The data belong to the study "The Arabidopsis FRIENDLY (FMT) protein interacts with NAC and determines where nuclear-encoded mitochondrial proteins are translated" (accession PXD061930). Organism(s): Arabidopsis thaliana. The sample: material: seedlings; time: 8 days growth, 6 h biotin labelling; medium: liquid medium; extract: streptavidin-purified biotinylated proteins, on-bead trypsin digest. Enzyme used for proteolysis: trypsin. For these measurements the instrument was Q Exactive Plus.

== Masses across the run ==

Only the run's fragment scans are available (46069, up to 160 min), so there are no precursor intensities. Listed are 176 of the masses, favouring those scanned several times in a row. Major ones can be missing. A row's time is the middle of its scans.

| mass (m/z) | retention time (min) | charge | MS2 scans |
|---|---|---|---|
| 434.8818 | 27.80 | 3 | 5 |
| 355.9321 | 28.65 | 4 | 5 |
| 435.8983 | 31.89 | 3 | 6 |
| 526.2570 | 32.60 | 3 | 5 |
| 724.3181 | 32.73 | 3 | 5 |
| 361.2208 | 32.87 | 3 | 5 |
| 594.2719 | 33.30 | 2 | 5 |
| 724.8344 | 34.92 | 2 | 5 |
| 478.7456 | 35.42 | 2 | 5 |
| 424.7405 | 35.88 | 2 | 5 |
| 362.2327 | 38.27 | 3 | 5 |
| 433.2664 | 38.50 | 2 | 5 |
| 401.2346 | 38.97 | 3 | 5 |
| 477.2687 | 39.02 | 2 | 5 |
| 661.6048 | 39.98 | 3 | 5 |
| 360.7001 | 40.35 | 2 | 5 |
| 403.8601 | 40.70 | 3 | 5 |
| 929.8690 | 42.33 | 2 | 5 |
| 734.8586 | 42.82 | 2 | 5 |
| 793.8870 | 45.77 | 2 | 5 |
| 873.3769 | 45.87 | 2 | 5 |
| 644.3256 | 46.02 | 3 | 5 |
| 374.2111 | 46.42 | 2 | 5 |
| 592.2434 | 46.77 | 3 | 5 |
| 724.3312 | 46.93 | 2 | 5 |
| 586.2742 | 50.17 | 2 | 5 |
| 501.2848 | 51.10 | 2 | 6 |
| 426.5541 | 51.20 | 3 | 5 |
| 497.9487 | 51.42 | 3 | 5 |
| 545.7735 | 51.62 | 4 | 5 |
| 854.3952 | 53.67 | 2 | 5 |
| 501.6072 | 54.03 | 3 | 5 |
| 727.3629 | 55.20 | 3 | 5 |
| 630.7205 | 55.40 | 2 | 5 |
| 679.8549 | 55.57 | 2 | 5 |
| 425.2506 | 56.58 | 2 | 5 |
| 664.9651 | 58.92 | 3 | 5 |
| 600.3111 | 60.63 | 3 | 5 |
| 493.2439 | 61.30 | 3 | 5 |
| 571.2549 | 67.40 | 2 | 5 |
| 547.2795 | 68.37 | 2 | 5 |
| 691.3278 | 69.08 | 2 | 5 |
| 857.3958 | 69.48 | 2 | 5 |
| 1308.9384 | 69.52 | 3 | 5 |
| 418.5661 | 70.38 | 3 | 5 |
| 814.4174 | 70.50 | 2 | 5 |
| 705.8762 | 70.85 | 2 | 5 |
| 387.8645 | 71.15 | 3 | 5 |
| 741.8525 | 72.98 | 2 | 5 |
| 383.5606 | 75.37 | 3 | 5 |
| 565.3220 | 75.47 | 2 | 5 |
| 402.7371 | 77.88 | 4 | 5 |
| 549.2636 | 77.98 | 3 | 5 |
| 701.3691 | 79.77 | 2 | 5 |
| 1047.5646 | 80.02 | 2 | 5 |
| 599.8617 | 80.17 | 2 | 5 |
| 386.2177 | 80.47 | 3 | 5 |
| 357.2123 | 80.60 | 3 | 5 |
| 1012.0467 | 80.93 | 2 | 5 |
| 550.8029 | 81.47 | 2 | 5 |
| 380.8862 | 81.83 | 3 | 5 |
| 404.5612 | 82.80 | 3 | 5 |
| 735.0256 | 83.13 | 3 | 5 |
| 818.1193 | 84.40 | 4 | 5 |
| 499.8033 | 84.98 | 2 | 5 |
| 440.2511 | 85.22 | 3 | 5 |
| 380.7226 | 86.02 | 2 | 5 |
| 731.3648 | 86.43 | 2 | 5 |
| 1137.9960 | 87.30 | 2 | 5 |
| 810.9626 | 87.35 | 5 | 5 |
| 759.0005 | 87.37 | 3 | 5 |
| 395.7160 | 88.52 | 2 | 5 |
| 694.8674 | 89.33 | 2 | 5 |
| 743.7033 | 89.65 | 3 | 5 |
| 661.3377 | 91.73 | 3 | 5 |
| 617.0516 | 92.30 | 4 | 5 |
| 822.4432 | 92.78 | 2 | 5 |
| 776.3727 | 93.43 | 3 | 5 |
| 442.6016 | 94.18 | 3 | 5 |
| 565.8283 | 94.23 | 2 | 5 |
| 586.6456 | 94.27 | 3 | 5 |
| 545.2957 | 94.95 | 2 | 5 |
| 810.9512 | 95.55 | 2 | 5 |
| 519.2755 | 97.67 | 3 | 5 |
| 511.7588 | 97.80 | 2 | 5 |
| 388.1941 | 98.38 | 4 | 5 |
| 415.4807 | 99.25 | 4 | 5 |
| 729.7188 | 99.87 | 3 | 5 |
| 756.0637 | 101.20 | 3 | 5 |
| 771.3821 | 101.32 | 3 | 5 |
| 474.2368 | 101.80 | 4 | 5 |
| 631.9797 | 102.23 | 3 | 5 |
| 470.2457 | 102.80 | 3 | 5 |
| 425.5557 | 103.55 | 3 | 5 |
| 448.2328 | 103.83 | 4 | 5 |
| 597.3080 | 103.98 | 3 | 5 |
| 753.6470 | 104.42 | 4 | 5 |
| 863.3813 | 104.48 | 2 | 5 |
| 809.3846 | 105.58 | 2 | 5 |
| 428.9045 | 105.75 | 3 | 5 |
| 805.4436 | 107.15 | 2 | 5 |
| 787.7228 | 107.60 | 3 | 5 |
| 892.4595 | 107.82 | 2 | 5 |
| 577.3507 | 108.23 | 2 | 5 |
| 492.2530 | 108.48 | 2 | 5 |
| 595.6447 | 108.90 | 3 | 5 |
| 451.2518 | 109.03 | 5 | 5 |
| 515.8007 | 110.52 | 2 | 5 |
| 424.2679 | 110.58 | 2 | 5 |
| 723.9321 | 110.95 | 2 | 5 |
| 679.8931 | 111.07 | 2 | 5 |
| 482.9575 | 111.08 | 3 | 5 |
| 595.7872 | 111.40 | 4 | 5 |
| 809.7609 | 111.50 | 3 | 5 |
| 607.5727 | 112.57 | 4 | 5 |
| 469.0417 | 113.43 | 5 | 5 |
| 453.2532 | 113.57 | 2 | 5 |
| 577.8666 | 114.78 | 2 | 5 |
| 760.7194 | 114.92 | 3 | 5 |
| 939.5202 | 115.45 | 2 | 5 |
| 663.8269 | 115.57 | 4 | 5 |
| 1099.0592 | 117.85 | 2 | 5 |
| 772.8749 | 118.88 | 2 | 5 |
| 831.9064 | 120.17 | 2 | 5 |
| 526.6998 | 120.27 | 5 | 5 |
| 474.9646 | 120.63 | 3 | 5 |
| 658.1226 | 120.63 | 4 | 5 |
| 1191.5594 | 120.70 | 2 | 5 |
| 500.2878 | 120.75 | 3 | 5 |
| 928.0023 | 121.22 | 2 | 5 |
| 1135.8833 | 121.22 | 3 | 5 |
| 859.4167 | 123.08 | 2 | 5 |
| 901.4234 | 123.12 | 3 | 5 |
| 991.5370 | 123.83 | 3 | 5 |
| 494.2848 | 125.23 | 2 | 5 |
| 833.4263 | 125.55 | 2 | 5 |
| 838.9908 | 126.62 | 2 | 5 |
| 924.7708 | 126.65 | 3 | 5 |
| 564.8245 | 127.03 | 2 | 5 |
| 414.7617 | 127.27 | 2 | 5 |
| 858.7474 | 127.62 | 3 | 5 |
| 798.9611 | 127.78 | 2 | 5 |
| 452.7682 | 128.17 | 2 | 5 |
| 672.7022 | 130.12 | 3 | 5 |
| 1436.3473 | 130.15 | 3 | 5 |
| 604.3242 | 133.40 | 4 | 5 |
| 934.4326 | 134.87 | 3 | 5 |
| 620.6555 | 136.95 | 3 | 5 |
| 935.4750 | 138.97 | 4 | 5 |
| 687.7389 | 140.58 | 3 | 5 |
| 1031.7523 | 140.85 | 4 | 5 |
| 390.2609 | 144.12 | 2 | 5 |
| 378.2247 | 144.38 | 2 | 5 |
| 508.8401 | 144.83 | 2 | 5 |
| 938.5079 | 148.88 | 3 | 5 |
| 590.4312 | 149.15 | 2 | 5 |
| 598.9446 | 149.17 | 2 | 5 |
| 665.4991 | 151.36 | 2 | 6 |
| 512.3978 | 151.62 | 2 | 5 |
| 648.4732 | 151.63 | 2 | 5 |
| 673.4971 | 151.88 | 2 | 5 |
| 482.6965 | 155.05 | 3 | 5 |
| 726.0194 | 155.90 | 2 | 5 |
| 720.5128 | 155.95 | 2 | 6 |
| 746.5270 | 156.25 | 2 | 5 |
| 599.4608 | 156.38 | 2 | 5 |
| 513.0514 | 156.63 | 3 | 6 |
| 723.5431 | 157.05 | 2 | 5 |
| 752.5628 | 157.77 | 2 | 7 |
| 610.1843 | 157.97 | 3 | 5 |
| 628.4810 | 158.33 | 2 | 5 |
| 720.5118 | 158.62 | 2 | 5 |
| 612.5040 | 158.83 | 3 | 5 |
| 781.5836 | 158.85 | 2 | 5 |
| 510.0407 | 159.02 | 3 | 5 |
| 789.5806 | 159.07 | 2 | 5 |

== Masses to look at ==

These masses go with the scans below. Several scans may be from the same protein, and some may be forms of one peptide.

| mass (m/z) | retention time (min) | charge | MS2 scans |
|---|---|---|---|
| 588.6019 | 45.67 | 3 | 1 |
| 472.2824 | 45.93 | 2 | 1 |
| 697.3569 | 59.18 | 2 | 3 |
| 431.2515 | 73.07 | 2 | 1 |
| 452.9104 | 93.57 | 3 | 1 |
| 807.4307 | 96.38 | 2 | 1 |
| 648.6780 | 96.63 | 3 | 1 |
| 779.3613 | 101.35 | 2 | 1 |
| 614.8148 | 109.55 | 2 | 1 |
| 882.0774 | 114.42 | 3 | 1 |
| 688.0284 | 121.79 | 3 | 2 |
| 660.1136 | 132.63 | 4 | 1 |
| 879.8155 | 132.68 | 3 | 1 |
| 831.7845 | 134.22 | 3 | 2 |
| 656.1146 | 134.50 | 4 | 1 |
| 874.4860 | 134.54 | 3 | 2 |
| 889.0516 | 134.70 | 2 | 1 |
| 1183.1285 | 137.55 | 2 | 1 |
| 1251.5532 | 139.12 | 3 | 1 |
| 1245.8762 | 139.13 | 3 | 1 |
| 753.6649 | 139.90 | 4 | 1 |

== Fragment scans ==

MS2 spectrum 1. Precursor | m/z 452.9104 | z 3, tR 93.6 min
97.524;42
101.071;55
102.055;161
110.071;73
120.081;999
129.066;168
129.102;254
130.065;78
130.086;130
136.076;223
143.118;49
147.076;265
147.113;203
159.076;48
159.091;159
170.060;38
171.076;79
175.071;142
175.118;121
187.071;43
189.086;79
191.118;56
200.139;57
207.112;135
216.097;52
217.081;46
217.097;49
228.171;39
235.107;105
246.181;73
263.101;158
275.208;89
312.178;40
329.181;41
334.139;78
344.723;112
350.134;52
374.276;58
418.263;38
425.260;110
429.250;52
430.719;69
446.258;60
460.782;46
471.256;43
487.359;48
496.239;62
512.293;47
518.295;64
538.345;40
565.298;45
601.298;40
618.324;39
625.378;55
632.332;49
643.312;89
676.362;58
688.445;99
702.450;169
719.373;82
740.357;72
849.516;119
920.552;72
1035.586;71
Assignments: 120.08 = imm. F, 147.08 = a2, 129.10 = y1-H2O, 147.11 = y1, 702.45 = y6, 263.10 = int. FD, 175.07 = b2, 207.11 = int. SF-CO, 130.09 = y1-NH3, 849.52 = y7, 425.26 = y7(2+), 235.11 = int. SF, 275.21 = y2, 334.14 = int. FDA, 920.55 = y8, 1035.59 = y9, 518.30 = y9(2+), 374.28 = y3, 101.07 = imm. Q, 350.13 = int. SFD, 216.10 = int. SQ, 217.10 = int. SF-H2O, 159.08 = int. DA-CO, 487.36 = y4, 460.78 = y8(2+), 187.07 = int. DA, 329.18 = int. SQI, 228.17 = int. VK
Proposed peptide: SSFDAFSQIVKK
Confidence: 0.99
Apparently also in the isolation window: KLDNFPFGYEK/3 at m/z 453.23, with 471.26 = b4, 496.24 = y4, 618.32 = b5, 643.31 = y5, 740.36 = y6

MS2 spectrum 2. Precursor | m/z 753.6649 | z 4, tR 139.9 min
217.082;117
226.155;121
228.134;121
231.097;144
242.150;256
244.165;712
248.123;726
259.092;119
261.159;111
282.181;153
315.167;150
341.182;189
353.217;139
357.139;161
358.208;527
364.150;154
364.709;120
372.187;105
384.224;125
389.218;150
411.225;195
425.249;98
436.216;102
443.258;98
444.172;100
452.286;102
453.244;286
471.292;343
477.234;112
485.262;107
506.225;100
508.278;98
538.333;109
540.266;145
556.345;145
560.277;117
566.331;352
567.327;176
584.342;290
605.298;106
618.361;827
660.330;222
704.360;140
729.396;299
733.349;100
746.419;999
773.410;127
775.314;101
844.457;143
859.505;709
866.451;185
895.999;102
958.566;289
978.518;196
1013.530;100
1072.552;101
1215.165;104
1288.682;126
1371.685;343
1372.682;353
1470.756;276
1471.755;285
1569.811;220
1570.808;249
Assignments: 746.42 = y6, 618.36 = y5, 244.17 = y2, 859.51 = y7, 358.21 = y3, 566.33 = b6-H2O, 471.29 = y4, 729.40 = y6-NH3, 584.34 = b6, 958.57 = y8, 453.24 = b5-H2O, 242.15 = int. IQ, 411.23 = int. PAIE, 341.18 = y3-NH3, 282.18 = int. IPA, 315.17 = int. NSI, 389.22 = int. IQF, 556.35 = a6, 540.27 = int. PAIEE, 231.10 = int. EE-CO, 384.22 = b4, 228.13 = int. NI, 226.16 = y2-H2O, 259.09 = int. EE, 261.16 = int. IF, 506.23 = int. FKDD
Proposed peptide: IGVNSIPAIEEVNIFKDDVVIQFINPK
Confidence: 0.90

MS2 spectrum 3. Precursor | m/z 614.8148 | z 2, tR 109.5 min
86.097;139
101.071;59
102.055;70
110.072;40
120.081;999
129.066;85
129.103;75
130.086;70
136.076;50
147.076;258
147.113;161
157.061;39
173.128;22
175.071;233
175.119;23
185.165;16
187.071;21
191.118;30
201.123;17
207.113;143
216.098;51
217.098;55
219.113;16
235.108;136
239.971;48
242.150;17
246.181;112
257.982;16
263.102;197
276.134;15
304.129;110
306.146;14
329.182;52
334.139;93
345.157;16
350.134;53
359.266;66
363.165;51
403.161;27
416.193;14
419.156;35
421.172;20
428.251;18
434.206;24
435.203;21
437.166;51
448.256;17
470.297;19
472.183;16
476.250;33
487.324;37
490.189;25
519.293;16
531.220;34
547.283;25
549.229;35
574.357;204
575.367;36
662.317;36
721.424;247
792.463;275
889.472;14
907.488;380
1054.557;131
Compared with scan 1, the neutral mass is about 128.09 Da lighter. Recurring here: that scan's b2 and y1. Moved by the same mass: that scan's y3 to 246.18 (y2 here), y4 to 359.27 (y3 here), y6 to 574.36 (y5 here), y7 to 721.42 (y6 here), y8 to 792.46 (y7 here).
Assignments: 120.08 = imm. F, 907.49 = y8, 792.46 = y7, 147.08 = a2, 721.42 = y6, 175.07 = b2, 574.36 = y5, 263.10 = int. FD, 147.11 = y1, 207.11 = int. SF-CO, 86.10 = imm. L/I, 235.11 = int. SF, 1054.56 = y9, 246.18 = y2, 304.13 = b3-H2O, 334.14 = int. FDA, 129.10 = y1-H2O, 130.09 = y1-NH3, 359.27 = y3, 101.07 = imm. Q, 217.10 = int. SF-H2O, 350.13 = int. SFD, 329.18 = int. SQI, 437.17 = b4, 363.17 = int. FSQ, 216.10 = int. SQ, 157.06 = b2-H2O, 487.32 = y4, 419.16 = b4-H2O, 476.25 = int. FSQI, 191.12 = int. AF-CO, 490.19 = b5-H2O, 434.21 = int. AFSQ, 187.07 = int. DA, 421.17 = int. SFDA, 470.30 = y4-NH3, 428.25 = int. SQIV, 242.15 = int. QI, 345.16 = int. FSQ-H2O, 219.11 = int. AF, 306.15 = int. AFS, 889.47 = y8-H2O
Proposed peptide: SSFDAFSQIVK
Confidence: 0.99

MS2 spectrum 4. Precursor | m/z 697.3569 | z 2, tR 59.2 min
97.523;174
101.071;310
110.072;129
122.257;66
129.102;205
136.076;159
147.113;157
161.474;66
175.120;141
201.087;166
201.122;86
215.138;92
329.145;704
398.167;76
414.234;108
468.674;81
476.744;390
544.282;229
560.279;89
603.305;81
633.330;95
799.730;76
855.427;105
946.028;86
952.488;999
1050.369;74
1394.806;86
Assignments: 952.49 = y9, 329.15 = b3, 476.74 = y9(2+), 101.07 = imm. Q, 544.28 = y5, 201.09 = b2, 175.12 = y1, 855.43 = y8
Proposed peptide: AEQIPPVDQPSGR
Confidence: 0.99

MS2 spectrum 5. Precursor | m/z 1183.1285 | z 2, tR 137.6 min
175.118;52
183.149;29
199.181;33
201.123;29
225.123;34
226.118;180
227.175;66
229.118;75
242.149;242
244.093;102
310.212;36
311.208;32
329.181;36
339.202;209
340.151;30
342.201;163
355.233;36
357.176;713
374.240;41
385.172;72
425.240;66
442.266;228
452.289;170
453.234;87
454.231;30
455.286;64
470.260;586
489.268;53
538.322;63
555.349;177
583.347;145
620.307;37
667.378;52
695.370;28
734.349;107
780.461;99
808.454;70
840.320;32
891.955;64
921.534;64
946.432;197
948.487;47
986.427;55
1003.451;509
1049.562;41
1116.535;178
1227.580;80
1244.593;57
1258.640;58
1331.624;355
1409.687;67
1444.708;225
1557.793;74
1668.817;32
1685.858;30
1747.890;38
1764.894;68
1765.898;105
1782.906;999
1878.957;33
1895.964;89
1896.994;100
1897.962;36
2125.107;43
Assignments: 1782.91 = y16, 357.18 = b3, 470.26 = b4, 1003.45 = y9, 1331.62 = y12, 242.15 = b2, 442.27 = a4, 1444.71 = y13, 339.20 = int. LPQ, 946.43 = y8, 226.12 = int. PQ, 1116.54 = y10, 555.35 = a5, 452.29 = int. ILPQ, 342.20 = int. DIL, 583.35 = b5, 734.35 = y6, 1765.90 = y16-H2O iso1, 244.09 = int. QD, 780.46 = a7, 453.23 = b4-NH3, 229.12 = int. DI, 1557.79 = y14, 808.45 = b7, 1764.89 = y16-H2O, 227.18 = int. IL, 891.96 = y16(2+), 921.53 = b8, 1244.59 = y11, 986.43 = y9-NH3, 489.27 = y4, 667.38 = int. PQIISQ, 374.24 = y3, 620.31 = y5, 355.23 = int. QII, 329.18 = a3, 225.12 = b2-NH3, 1878.96 = y17-NH3, 199.18 = int. IL-CO, 1668.82 = y15-NH3, 340.15 = b3-NH3, 1685.86 = y15, 201.12 = int. IS
Proposed peptide: LQDILPQIISQLGPDNMDNLK
Confidence: 0.99

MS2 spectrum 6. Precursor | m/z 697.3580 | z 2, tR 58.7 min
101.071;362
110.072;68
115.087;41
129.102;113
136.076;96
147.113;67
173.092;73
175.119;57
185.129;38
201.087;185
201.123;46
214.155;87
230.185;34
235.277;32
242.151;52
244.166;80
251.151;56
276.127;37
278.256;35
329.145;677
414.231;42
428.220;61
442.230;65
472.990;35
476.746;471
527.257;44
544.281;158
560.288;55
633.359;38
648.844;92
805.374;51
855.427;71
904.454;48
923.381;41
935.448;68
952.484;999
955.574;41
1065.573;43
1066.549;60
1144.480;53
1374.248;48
Same precursor as scan 4. The peaks in common include scan 4's b2, b3, y1, y5, y8, y9 and y9(2+).
Assignments: 952.48 = y9, 329.15 = b3, 476.75 = y9(2+), 101.07 = imm. Q, 201.09 = b2, 544.28 = y5, 214.16 = int. QI-CO, 173.09 = a2, 855.43 = y8, 442.23 = b4, 428.22 = y8(2+), 175.12 = y1, 242.15 = int. QI, 527.26 = y5-NH3, 1065.57 = y10
Proposed peptide: AEQIPPVDQPSGR
Confidence: 0.99

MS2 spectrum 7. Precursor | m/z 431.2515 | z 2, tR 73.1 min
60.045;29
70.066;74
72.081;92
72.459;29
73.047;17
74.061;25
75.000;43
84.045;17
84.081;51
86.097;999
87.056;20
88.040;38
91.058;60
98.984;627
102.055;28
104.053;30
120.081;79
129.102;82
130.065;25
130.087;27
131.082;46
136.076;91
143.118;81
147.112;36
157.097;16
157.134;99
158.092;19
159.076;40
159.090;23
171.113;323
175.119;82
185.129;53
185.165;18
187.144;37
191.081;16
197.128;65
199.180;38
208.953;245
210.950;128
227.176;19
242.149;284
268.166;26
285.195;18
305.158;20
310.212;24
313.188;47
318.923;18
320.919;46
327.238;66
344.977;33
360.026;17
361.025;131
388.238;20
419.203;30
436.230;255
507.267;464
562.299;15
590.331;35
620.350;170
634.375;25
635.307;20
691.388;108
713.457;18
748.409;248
Assignments: 86.10 = imm. L/I, 507.27 = y5, 171.11 = b2, 242.15 = b3, 436.23 = y4, 748.41 = y8, 620.35 = y6, 691.39 = y7, 157.13 = int. AL-CO, 175.12 = y1, 143.12 = a2, 120.08 = imm. F, 185.13 = int. AL, 313.19 = int. GALA, 419.20 = y4-NH3, 305.16 = y2-NH3, 158.09 = y1-NH3
Proposed peptide: LGALAGGFR
Confidence: 0.99

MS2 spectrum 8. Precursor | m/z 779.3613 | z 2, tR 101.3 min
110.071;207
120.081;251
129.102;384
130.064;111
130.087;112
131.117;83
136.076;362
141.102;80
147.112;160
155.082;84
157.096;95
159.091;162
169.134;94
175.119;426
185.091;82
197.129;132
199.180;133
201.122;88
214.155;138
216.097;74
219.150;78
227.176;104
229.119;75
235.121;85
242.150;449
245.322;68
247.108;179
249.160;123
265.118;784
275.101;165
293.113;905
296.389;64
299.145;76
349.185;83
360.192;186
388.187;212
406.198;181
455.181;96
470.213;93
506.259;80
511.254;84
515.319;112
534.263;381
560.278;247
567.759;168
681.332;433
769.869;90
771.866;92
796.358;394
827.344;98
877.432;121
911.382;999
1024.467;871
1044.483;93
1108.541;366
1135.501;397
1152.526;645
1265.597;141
Assignments: 911.38 = y8, 293.11 = b2, 1024.47 = b8, 265.12 = a2, 1152.53 = y10, 242.15 = int. IQ, 681.33 = y6, 175.12 = y1, 1135.50 = y10-NH3, 796.36 = y7, 534.26 = b4, 136.08 = imm. Y, 120.08 = imm. F, 388.19 = b3-H2O, 406.20 = b3, 567.76 = y10-H2O(2+), 275.10 = b2-H2O, 1265.60 = y11, 214.16 = int. IQ-CO, 201.12 = int. ID-CO, 349.19 = y3, 506.26 = a4, 229.12 = int. ID, 216.10 = int. QS
Proposed peptide: EYIQIDDFGQSSR
Confidence: 0.99

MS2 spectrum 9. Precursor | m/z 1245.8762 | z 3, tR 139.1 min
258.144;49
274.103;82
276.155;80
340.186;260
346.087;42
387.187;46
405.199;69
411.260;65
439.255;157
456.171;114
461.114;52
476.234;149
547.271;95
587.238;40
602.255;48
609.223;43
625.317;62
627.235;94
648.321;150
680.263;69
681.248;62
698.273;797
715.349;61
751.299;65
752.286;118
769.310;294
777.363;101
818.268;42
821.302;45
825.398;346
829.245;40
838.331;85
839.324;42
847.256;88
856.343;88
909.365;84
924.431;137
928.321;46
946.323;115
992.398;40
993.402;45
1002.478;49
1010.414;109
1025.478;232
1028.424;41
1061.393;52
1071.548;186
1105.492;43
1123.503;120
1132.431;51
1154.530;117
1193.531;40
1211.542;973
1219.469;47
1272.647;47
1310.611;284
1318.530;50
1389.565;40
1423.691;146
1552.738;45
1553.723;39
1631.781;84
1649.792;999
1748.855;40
Assignments: 1649.79 = y15, 1211.54 = y11, 698.27 = b8, 825.40 = y15(2+), 769.31 = b9, 1310.61 = y12, 340.19 = int. PEL, 1025.48 = y9, 439.26 = int. VPEL, 648.32 = y6, 476.23 = y4, 1423.69 = y13, 924.43 = y8, 1123.50 = b13-H2O, 752.29 = b9-NH3, 1154.53 = y10, 456.17 = b5, 1010.41 = b12-H2O, 777.36 = y7, 547.27 = y5, 627.24 = b7, 856.34 = b10, 838.33 = b10-H2O, 1631.78 = y15-H2O, 909.37 = b11-H2O, 274.10 = int. SGE, 276.16 = y2, 405.20 = y3, 680.26 = b8-H2O, 751.30 = b9-H2O, 625.32 = int. PELVGE, 681.25 = b8-NH3, 461.11 = int. DDDD, 258.14 = y2-H2O, 387.19 = y3-H2O, 1552.74 = y14, 609.22 = b7-H2O, 346.09 = int. DDD, 1028.42 = b12, 1748.86 = y16, 1193.53 = y11-H2O
Proposed peptide: (-17.03)-QASGEGNAASATIQEEDDDDVPELVGETFETAAEEK
Confidence: 0.99

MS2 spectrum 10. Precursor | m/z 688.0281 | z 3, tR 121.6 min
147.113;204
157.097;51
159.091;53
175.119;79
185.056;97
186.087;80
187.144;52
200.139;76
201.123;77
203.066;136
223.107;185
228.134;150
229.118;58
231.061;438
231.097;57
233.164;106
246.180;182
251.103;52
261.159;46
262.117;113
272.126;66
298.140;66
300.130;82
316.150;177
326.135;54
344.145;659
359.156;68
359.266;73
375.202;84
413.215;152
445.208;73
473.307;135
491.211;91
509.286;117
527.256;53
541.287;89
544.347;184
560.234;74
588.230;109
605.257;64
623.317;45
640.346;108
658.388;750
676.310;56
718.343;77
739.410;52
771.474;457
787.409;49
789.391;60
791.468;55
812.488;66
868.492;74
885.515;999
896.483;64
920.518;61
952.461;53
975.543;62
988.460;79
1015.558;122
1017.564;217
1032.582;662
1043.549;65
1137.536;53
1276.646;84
Assignments: 885.52 = y8, 658.39 = y6, 1032.58 = y9, 344.15 = int. DDL, 771.47 = y7, 231.06 = int. DD, 147.11 = y1, 544.35 = y5, 246.18 = y2, 413.22 = int. NINA, 228.13 = int. NI, 203.07 = int. DD-CO, 473.31 = y4, 1015.56 = y9-NH3, 262.12 = int. FN, 233.16 = int. LF-CO, 491.21 = int. DDLF, 375.20 = int. LFN, 300.13 = int. NAN, 186.09 = int. NA, 201.12 = int. DL-CO, 200.14 = int. NI-CO, 868.49 = y8-NH3, 359.27 = y3, 229.12 = int. DL, 261.16 = int. LF
Proposed peptide: KPGM(+15.99)TRDDLFNINANIVK
Confidence: 0.98

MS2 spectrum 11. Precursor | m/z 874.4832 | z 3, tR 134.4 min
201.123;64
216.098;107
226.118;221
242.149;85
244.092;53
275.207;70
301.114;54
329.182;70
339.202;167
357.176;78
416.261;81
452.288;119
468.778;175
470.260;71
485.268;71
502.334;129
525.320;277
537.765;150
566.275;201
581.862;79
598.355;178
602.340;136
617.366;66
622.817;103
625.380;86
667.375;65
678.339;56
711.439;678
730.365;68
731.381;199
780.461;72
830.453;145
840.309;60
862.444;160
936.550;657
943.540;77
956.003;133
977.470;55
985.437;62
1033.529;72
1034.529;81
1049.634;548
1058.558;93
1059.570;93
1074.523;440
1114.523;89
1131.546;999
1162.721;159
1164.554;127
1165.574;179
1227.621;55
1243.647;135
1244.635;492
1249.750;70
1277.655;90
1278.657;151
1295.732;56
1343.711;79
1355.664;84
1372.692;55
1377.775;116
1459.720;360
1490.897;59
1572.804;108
Assignments: 1131.55 = y10, 711.44 = b6, 936.55 = b8, 1049.63 = b9, 1244.64 = y11, 1074.52 = y9, 1459.72 = y13, 525.32 = b9(2+), 226.12 = int. PQ, 566.28 = y10(2+), 731.38 = y6-NH3, 598.36 = b5, 468.78 = b8(2+), 339.20 = int. LPQ, 862.44 = y7, 1162.72 = b10, 537.77 = y9(2+), 956.00 = y17(2+), 502.33 = y4, 452.29 = int. ILPQ, 1572.80 = y14, 216.10 = int. SQ, 622.82 = y11(2+), 1114.52 = y10-NH3, 625.38 = b11(2+), 1355.66 = y12-NH3, 581.86 = b10(2+), 357.18 = int. LQD, 485.27 = b4, 1249.75 = b11, 329.18 = int. ISQ, 275.21 = y2, 730.37 = y13(2+), 617.37 = y5, 667.38 = int. PQIISQ, 201.12 = int. IS, 1490.90 = b13, 678.34 = y12-NH3(2+), 1372.69 = y12, 977.47 = y8, 244.09 = int. QD
Proposed peptide: KLQDILPQIISQLGPDNMDNLKK
Confidence: 0.99
Apparently also in the isolation window: LQVEHPVTEMIVGQDLVEWQIR/3 at m/z 873.79, with 242.15 = b2, 416.26 = y3, 470.26 = b4, 602.34 = y4, 830.45 = y6, 943.54 = y7, 1033.53 = b9, 1058.56 = y8, 1243.65 = y10, 1277.66 = b11

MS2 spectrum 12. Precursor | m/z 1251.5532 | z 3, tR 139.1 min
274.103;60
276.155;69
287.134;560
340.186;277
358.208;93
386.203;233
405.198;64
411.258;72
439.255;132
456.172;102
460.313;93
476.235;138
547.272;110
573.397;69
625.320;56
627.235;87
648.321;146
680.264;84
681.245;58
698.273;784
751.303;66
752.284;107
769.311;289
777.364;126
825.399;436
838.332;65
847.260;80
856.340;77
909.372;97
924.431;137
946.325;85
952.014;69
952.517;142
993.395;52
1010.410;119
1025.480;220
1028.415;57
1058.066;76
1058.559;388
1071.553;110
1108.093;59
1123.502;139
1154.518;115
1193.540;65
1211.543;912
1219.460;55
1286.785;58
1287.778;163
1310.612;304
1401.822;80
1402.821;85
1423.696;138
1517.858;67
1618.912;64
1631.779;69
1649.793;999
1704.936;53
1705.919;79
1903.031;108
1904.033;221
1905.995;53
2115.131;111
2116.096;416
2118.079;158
Relative to scan 9, the neutral mass is about 17.03 Da heavier. Shared peaks include that scan's y8, y9, y10, y11, y12, y13, y15 and y15(2+).
Assignments: 1649.79 = y15, 1211.54 = y11, 698.27 = b8-NH3, 287.13 = b3, 825.40 = y15(2+), 1310.61 = y12, 769.31 = b9-NH3, 340.19 = int. PEL, 1025.48 = y9, 648.32 = y6, 476.24 = y4, 1423.70 = y13, 924.43 = y8, 439.26 = int. VPEL, 777.36 = y7, 1154.52 = y10, 547.27 = y5, 456.17 = b5-NH3, 627.24 = b7-NH3, 856.34 = b10-NH3, 276.16 = y2, 1631.78 = y15-H2O, 1193.54 = y11-H2O, 405.20 = y3, 274.10 = int. SGE, 625.32 = int. PELVGE
Proposed peptide: QASGEGNAASATIQEEDDDDVPELVGETFETAAEEK
Confidence: 0.90

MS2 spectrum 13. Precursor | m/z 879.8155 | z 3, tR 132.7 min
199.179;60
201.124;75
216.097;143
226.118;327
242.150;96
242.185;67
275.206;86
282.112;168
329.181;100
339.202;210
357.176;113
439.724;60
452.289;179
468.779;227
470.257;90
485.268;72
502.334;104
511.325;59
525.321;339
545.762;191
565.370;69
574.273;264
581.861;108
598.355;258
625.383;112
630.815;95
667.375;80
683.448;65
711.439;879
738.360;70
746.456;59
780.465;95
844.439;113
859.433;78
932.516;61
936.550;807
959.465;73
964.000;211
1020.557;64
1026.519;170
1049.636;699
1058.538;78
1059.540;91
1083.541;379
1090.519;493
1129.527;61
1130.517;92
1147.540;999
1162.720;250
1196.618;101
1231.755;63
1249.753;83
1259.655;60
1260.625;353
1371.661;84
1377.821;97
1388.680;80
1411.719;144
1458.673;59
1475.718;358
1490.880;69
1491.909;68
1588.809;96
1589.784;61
Against scan 11, the neutral mass is about 16.00 Da heavier. Recurring here: that scan's b9(2+), b10, b10(2+), b11, b11(2+), b13, y2 and y4. Moved by the same mass, divided by the ion's charge: scan 11's y9 to 1090.52, y9(2+) to 545.76, y10 to 1147.54, y10(2+) to 574.27, y11 to 1260.63.
Assignments: 1147.54 = y10, 711.44 = b6, 936.55 = b8, 1049.64 = b9, 1090.52 = y9, 1083.54 = y10-CH4SO, 1475.72 = y13, 1260.63 = y11, 525.32 = b9(2+), 226.12 = int. PQ, 574.27 = y10(2+), 598.36 = b5, 1162.72 = b10, 468.78 = b8(2+), 964.00 = y17(2+), 339.20 = int. LPQ, 545.76 = y9(2+), 452.29 = int. ILPQ, 1026.52 = y9-CH4SO, 1411.72 = y13-CH4SO, 216.10 = int. SQ, 357.18 = int. LQD, 625.38 = b11(2+), 581.86 = b10(2+), 502.33 = y4, 1196.62 = y11-CH4SO, 329.18 = int. ISQ, 1377.82 = b12, 1588.81 = y14, 242.15 = int. LQ, 630.82 = y11(2+), 1130.52 = y10-NH3, 1059.54 = b19-H2O(2+), 470.26 = int. LQDI, 275.21 = y2, 1371.66 = y12-NH3, 1249.75 = b11, 1388.68 = y12, 667.38 = int. PQIISQ, 201.12 = int. IS, 485.27 = b4, 738.36 = y13(2+), 1490.88 = b13, 242.19 = b2, 683.45 = a6, 1129.53 = y10-H2O, 439.72 = y7(2+)
Proposed peptide: KLQDILPQIISQLGPDNM(+15.99)DNLKK
Confidence: 0.99

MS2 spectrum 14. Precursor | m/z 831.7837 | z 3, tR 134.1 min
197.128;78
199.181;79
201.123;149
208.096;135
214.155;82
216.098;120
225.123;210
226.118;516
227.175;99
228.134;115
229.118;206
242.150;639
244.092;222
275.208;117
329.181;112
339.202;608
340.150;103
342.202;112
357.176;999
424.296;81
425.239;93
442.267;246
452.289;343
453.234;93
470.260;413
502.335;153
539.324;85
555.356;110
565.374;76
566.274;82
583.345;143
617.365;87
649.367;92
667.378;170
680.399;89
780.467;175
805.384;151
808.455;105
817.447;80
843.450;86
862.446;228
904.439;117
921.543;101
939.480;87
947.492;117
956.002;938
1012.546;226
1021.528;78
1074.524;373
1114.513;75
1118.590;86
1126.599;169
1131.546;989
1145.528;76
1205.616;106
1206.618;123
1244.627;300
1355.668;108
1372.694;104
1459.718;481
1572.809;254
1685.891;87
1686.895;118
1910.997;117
Relative to scan 5, the neutral mass is about 128.09 Da heavier. Shared peaks include scan 5's b2, b3, b4, b5, b7 and b8. Moved by the same mass: that scan's y3 to 502.34 (y4 here), y4 to 617.37 (y5 here), y6 to 862.45 (y7 here), y8 to 1074.52 (y9 here), y9 to 1131.55 (y10 here).
Assignments: 357.18 = b3, 1131.55 = y10, 956.00 = y17(2+), 242.15 = b2, 339.20 = int. LPQ, 226.12 = int. PQ, 1459.72 = y13, 470.26 = b4, 1074.52 = y9, 452.29 = int. ILPQ, 1244.63 = y11, 1572.81 = y14, 442.27 = a4, 862.45 = y7, 1012.55 = y18(2+), 244.09 = int. QD, 225.12 = b2-NH3, 229.12 = int. DI, 780.47 = a7, 667.38 = int. PQIISQ, 1126.60 = y20(2+), 502.34 = y4, 201.12 = int. IS, 583.35 = b5, 216.10 = int. SQ, 1686.90 = y15 iso1, 947.49 = y17-NH3(2+), 1911.00 = y17, 275.21 = y2, 228.13 = int. NL, 342.20 = int. DIL, 329.18 = a3, 1355.67 = y12-NH3, 808.46 = b7, 1372.69 = y12, 340.15 = b3-NH3, 921.54 = b8, 227.18 = int. IL, 453.23 = b4-NH3, 680.40 = b6, 617.37 = y5, 1685.89 = y15, 843.45 = y15(2+), 214.16 = a2, 566.27 = y10(2+), 199.18 = int. IL-CO, 1114.51 = y10-NH3
Proposed peptide: LQDILPQIISQLGPDNMDNLKK
Confidence: 0.99

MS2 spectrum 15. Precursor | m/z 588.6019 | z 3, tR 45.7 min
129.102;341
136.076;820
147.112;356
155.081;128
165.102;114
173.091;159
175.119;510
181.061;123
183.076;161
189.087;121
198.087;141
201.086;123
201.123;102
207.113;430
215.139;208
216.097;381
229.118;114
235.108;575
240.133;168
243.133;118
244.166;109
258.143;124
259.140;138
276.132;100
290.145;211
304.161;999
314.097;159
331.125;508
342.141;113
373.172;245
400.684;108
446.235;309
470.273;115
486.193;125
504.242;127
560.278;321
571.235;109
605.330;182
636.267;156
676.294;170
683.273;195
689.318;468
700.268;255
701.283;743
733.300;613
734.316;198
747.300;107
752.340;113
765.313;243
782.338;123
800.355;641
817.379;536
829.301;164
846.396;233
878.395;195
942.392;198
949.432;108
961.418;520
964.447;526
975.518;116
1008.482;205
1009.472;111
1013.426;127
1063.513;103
Assignments: 701.28 = b7, 800.36 = b8, 817.38 = y7, 964.45 = y8, 175.12 = y1, 689.32 = y6, 560.28 = y5, 446.24 = y4, 683.27 = b7-H2O, 504.24 = int. VFQE, 486.19 = b5, 782.34 = b8-H2O, 342.14 = b7-H2O(2+), 400.68 = b8(2+), 1063.51 = y9
Proposed peptide: HSSSSSQVFQENPSSR
Confidence: 0.99

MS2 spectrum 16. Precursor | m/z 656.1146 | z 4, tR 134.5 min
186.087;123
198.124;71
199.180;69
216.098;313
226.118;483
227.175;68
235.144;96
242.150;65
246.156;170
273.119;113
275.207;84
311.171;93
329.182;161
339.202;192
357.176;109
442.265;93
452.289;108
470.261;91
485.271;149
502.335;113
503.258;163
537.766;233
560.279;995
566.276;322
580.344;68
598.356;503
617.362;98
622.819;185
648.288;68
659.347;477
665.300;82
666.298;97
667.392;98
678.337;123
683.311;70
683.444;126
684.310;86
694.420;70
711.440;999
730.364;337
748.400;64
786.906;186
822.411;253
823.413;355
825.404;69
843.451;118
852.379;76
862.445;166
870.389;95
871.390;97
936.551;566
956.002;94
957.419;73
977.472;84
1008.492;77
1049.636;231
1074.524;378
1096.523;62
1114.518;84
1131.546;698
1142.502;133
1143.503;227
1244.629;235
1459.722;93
The same neutral mass as scan 11, at another charge and at about the same time. The peaks in common include scan 11's y9(2+), y10, y10(2+), y11, y11(2+), y13, y13(2+) and y17(2+).
Assignments: 711.44 = b6, 1131.55 = y10, 936.55 = b8, 598.36 = b5, 226.12 = int. PQ, 1074.52 = y9, 730.36 = y13(2+), 566.28 = y10(2+), 216.10 = int. SQ, 1244.63 = y11, 537.77 = y9(2+), 1049.64 = b9, 339.20 = int. LPQ, 786.91 = y14(2+), 622.82 = y11(2+), 862.45 = y7, 329.18 = int. ISQ, 485.27 = b4, 683.44 = a6, 678.34 = y12-NH3(2+), 843.45 = y15(2+), 502.34 = y4, 357.18 = int. LQD, 452.29 = int. ILPQ, 617.36 = y5, 956.00 = y17(2+), 442.27 = int. QIIS, 311.17 = int. ISQ-H2O, 1459.72 = y13, 470.26 = int. LQDI, 977.47 = y8, 1114.52 = y10-NH3, 275.21 = y2, 198.12 = int. PQ-CO, 199.18 = int. IL-CO, 580.34 = b5-H2O, 227.18 = int. IL, 242.15 = int. LQ, 748.40 = y6
Proposed peptide: KLQDILPQIISQLGPDNMDNLKK
Confidence: 0.99
Apparently also in the isolation window: NAHSATTWSGQYVGGAEAR/3 at m/z 654.97, with 186.09 = b2, 246.16 = y2, 503.26 = y5, 560.28 = y6, 659.35 = y7, 683.31 = b7, 822.41 = y8

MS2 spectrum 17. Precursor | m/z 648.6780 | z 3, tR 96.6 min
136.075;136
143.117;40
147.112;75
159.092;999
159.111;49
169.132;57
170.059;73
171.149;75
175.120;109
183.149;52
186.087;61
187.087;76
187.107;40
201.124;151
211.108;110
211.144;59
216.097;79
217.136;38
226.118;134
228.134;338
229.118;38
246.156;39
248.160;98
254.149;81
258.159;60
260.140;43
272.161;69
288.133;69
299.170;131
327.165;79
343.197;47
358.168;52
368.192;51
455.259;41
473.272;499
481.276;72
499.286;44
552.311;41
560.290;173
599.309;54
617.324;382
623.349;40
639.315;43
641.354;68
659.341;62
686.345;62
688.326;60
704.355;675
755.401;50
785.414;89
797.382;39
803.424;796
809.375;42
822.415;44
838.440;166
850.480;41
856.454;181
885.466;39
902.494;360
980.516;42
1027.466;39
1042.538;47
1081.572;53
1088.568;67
Assignments: 159.09 = imm. W, 803.42 = y8, 704.36 = y7, 473.27 = y4, 617.32 = y6, 902.49 = y9, 228.13 = b2, 856.45 = b9, 838.44 = b9-H2O, 201.12 = int. SI, 226.12 = int. PQ, 299.17 = b3, 211.11 = b2-NH3, 248.16 = y2, 785.41 = y8-H2O, 254.15 = int. ASI-H2O, 216.10 = int. NT, 327.17 = int. PQT, 147.11 = y1, 481.28 = b5-H2O, 288.13 = int. TW, 272.16 = int. ASI, 641.35 = b7, 1088.57 = y10, 686.35 = y7-H2O, 186.09 = int. AN, 599.31 = y6-H2O, 358.17 = int. AANT, 368.19 = b4-H2O, 755.40 = b8, 159.11 = int. VS-CO, 1042.54 = b10, 343.20 = int. ASIA, 499.29 = b5, 260.14 = int. TW-CO, 552.31 = b6-H2O, 455.26 = y4-H2O, 623.35 = b7-H2O, 187.11 = int. VS, 885.47 = y9-NH3
Proposed peptide: VQASIAANTWVVSGSPQTK
Confidence: 0.99

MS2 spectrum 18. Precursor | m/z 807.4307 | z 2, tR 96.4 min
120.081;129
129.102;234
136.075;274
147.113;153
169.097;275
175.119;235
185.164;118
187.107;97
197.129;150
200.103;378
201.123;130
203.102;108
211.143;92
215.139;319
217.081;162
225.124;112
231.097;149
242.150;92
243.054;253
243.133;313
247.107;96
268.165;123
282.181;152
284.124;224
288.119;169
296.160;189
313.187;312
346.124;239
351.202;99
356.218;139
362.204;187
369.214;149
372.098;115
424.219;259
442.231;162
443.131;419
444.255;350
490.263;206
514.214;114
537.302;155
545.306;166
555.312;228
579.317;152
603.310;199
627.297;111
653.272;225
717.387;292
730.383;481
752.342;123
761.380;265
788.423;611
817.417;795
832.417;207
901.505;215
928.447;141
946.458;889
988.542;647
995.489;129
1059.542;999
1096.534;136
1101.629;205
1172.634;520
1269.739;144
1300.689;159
Assignments: 1059.54 = y10, 946.46 = y9, 817.42 = y8, 1172.63 = y11, 730.38 = y7, 200.10 = int. AQ, 444.26 = y4, 215.14 = a2, 243.13 = b2, 313.19 = int. LAQ, 424.22 = b4-H2O, 175.12 = y1, 555.31 = b5, 296.16 = b3-H2O, 545.31 = y5, 217.08 = int. ES, 442.23 = b4, 1300.69 = y12, 537.30 = b5-H2O, 928.45 = y9-H2O, 356.22 = int. LLE, 225.12 = b2-H2O, 242.15 = int. QL
Proposed peptide: ELAQLLESGQTPTAR
Confidence: 0.99

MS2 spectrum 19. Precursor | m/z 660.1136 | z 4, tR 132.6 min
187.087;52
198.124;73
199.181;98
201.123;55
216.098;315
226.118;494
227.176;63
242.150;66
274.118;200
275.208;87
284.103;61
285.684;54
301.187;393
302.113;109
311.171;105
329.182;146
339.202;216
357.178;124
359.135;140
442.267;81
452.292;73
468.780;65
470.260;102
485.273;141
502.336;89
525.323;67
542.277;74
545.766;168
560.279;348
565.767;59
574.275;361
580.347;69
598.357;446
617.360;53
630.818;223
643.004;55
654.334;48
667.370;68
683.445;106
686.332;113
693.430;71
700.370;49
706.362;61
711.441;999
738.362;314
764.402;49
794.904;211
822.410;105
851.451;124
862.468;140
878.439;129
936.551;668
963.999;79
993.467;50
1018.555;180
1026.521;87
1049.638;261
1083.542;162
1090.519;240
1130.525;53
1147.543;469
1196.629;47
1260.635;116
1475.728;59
Same neutral mass as scan 13, in a different charge state and at about the same time. Recurring here: scan 13's y9(2+), y10, y10(2+), y11, y11(2+), y13, y13(2+) and y17(2+).
Assignments: 711.44 = b6, 936.55 = b8, 226.12 = int. PQ, 1147.54 = y10, 598.36 = b5, 574.28 = y10(2+), 216.10 = int. SQ, 738.36 = y13(2+), 1049.64 = b9, 1090.52 = y9, 630.82 = y11(2+), 339.20 = int. LPQ, 794.90 = y14(2+), 545.77 = y9(2+), 1083.54 = y10-CH4SO, 329.18 = int. ISQ, 485.27 = b4, 878.44 = y7, 357.18 = int. LQD, 851.45 = y15(2+), 1260.64 = y11, 686.33 = y12-NH3(2+), 683.45 = a6, 311.17 = int. ISQ-H2O, 470.26 = int. LQDI, 199.18 = int. IL-CO, 502.34 = y4, 275.21 = y2, 1026.52 = y9-CH4SO, 442.27 = int. QIIS, 964.00 = y17(2+), 542.28 = y10-CH4SO(2+), 198.12 = int. PQ-CO, 693.43 = b6-H2O, 580.35 = b5-H2O, 525.32 = b9(2+), 242.15 = int. LQ, 468.78 = b8(2+), 227.18 = int. IL, 706.36 = y13-CH4SO(2+), 565.77 = y10-NH3(2+), 1475.73 = y13, 643.00 = y17(3+), 201.12 = int. IS, 1130.53 = y10-NH3, 617.36 = y5, 993.47 = y8, 764.40 = y6, 1196.63 = y11-CH4SO
Proposed peptide: KLQDILPQIISQLGPDNM(+15.99)DNLKK
Confidence: 0.99

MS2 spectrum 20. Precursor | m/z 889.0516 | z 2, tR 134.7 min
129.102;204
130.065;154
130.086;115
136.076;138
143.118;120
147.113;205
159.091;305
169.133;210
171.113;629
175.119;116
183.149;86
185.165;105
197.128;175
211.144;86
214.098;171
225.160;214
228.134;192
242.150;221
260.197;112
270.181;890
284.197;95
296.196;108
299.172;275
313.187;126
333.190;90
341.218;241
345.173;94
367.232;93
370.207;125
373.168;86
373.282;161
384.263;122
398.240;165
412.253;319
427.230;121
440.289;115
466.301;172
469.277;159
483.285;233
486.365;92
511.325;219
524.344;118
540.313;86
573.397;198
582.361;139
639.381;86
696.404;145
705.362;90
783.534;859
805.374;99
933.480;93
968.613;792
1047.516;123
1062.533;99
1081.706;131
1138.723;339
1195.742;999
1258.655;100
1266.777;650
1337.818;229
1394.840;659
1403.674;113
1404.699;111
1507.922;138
Assignments: 1195.74 = y12, 270.18 = b3, 783.53 = y7, 968.61 = y9, 1394.84 = y15, 1266.78 = y13, 171.11 = b2, 1138.72 = y11, 299.17 = int. IGQ, 341.22 = int. AVLG, 1337.82 = y14, 242.15 = int. LGA, 511.33 = b6, 147.11 = y1, 129.10 = y1-H2O, 573.40 = y5, 228.13 = int. GGI, 373.28 = y3, 696.40 = b9, 582.36 = b7, 1507.92 = y16, 1081.71 = y10, 313.19 = int. LGAA, 143.12 = a2, 524.34 = int. PLSLL, 130.09 = y1-NH3, 440.29 = b5, 260.20 = y2, 284.20 = int. AVL, 486.37 = y4, 639.38 = b8, 183.15 = int. PL-CO, 211.14 = int. PL
Proposed peptide: VAVLGAAGGIGQPLSLLIK
Confidence: 0.99

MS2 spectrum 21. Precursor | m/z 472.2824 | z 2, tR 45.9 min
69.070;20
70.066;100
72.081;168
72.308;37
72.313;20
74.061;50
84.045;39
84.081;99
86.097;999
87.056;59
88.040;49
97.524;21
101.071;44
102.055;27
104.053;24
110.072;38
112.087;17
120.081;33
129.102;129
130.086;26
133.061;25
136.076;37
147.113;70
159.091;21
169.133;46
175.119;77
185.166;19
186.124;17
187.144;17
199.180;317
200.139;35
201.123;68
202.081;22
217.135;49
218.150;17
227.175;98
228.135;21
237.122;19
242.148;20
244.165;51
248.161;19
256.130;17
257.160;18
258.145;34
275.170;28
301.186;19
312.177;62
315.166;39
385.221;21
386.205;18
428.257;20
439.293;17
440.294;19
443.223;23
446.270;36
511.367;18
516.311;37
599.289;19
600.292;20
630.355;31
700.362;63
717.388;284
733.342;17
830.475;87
Assignments: 86.10 = imm. L/I, 199.18 = a2, 717.39 = y6, 129.10 = y1-H2O, 84.08 = imm. K-NH3, 227.18 = b2, 830.48 = y7, 147.11 = y1, 201.12 = int. LS, 700.36 = y6-NH3, 87.06 = imm. N, 101.07 = imm. Q, 315.17 = int. LSN, 84.05 = imm. Q-NH3, 516.31 = y4, 200.14 = int. NL-CO, 258.15 = y2-NH3, 630.36 = y5, 275.17 = y2, 130.09 = y1-NH3, 443.22 = int. SNLQ, 202.08 = int. SN, 385.22 = y3-H2O, 228.14 = int. NL, 428.26 = b4, 242.15 = int. LQ, 386.21 = y3-NH3, 257.16 = y2-H2O
Proposed peptide: ILSNLQQK
Confidence: 0.99

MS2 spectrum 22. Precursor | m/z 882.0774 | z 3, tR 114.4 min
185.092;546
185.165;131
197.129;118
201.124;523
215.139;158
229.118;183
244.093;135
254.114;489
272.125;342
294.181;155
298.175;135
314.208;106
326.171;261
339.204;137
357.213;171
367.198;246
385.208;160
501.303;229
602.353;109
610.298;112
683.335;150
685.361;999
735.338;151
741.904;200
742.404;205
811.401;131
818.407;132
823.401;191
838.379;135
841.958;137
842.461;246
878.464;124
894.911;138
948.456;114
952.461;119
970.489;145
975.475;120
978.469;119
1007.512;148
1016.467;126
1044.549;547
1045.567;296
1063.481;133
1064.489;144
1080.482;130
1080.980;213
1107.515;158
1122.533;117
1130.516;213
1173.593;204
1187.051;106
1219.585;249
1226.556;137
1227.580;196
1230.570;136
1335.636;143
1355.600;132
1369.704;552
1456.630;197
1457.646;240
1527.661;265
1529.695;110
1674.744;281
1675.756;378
Assignments: 185.09 = b2, 254.11 = b3-H2O, 1675.76 = y14 iso1, 272.13 = b3, 1674.74 = y14, 1527.66 = y13, 367.20 = b4-H2O, 1457.65 = y12 iso1, 1080.98 = y18(2+), 1130.52 = y19(2+), 1456.63 = y12, 357.21 = a4, 385.21 = b4, 294.18 = y2, 683.34 = y6, 970.49 = b9, 1064.49 = y9 iso1, 1226.56 = y10, 1230.57 = y21(2+), 298.18 = int. PSI, 1063.48 = y9, 1355.60 = y11, 811.40 = y7, 1080.48 = b19-NH3(2+), 1016.47 = y17(2+), 952.46 = b9-H2O, 948.46 = y8, 1187.05 = y20(2+)
Proposed peptide: SPSIVEEN(+0.98)IFATEYDHQSQSSFK
Confidence: 0.75

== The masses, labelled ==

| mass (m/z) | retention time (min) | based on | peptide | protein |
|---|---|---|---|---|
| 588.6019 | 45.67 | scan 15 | HSSSSSQVFQENPSSR | ISTL5 |
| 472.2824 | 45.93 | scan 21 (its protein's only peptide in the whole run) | ILSNLQQK | AUG7 (rests on one peptide) |
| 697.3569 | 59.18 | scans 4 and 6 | AEQIPPVDQPSGR | ISTL5 |
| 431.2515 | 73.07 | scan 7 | LGALAGGFR | ISTL5 |
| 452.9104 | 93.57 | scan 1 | SSFDAFSQIVKK | AAC2 |
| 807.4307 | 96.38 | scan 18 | ELAQLLESGQTPTAR | ISTL5 |
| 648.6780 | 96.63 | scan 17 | VQASIAANTWVVSGSPQTK | BTF3 |
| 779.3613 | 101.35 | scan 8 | EYIQIDDFGQSSR | ISTL5 |
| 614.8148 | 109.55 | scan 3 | SSFDAFSQIVK | AAC2 |
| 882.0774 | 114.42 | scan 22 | SPSIVEEN(+0.98)IFATEYDHQSQSSFK (uncertain) | ISTL5, if the peptide is right |
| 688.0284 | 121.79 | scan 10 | KPGM(+15.99)TRDDLFNINANIVK | At3g47520 |
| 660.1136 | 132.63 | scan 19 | KLQDILPQIISQLGPDNM(+15.99)DNLKK | BTF3 |
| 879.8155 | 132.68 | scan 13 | KLQDILPQIISQLGPDNM(+15.99)DNLKK | BTF3 |
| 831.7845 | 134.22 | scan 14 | LQDILPQIISQLGPDNMDNLKK | BTF3 |
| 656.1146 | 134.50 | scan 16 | KLQDILPQIISQLGPDNMDNLKK | BTF3 |
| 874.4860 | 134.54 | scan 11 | KLQDILPQIISQLGPDNMDNLKK | BTF3 |
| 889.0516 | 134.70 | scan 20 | VAVLGAAGGIGQPLSLLIK | At3g47520 |
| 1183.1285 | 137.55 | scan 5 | LQDILPQIISQLGPDNMDNLK | BTF3 |
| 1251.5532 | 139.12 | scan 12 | QASGEGNAASATIQEEDDDDVPELVGETFETAAEEK | BTF3 |
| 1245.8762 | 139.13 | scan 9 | (-17.03)-QASGEGNAASATIQEEDDDDVPELVGETFETAAEEK | BTF3 |
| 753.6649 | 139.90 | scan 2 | IGVNSIPAIEEVNIFKDDVVIQFINPK | BTF3 |

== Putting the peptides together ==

- Scans 1 and 3: 2 peptides of ADP,ATP carrier protein 2, mitochondrial (AAC2, P40941). These scans cover residues 330-341 of its 385 residues.
- Scans 2, 5, 9, 11, 12, 13, 14, 16, 17 and 19: 6 peptides of Basic transcription factor 3 (BTF3, Q9SMW7). These scans cover residues 46-114 and 122-157 of its 165 residues.
- Scans 4, 6, 7, 8, 15 and 18: 5 peptides of Regulator of Vps4 activity in the MVB pathway protein (ISTL5, F4ITF9). These scans cover residues 42-56, 404-416, 577-592, 690-698 and 718-730 of its 937 residues. Scan 22 may belong here too.
- Scans 10 and 20: 2 peptides of Malate dehydrogenase, chloroplastic (At3g47520, Q9SN86). These scans cover residues 85-103 and 163-180 of its 403 residues.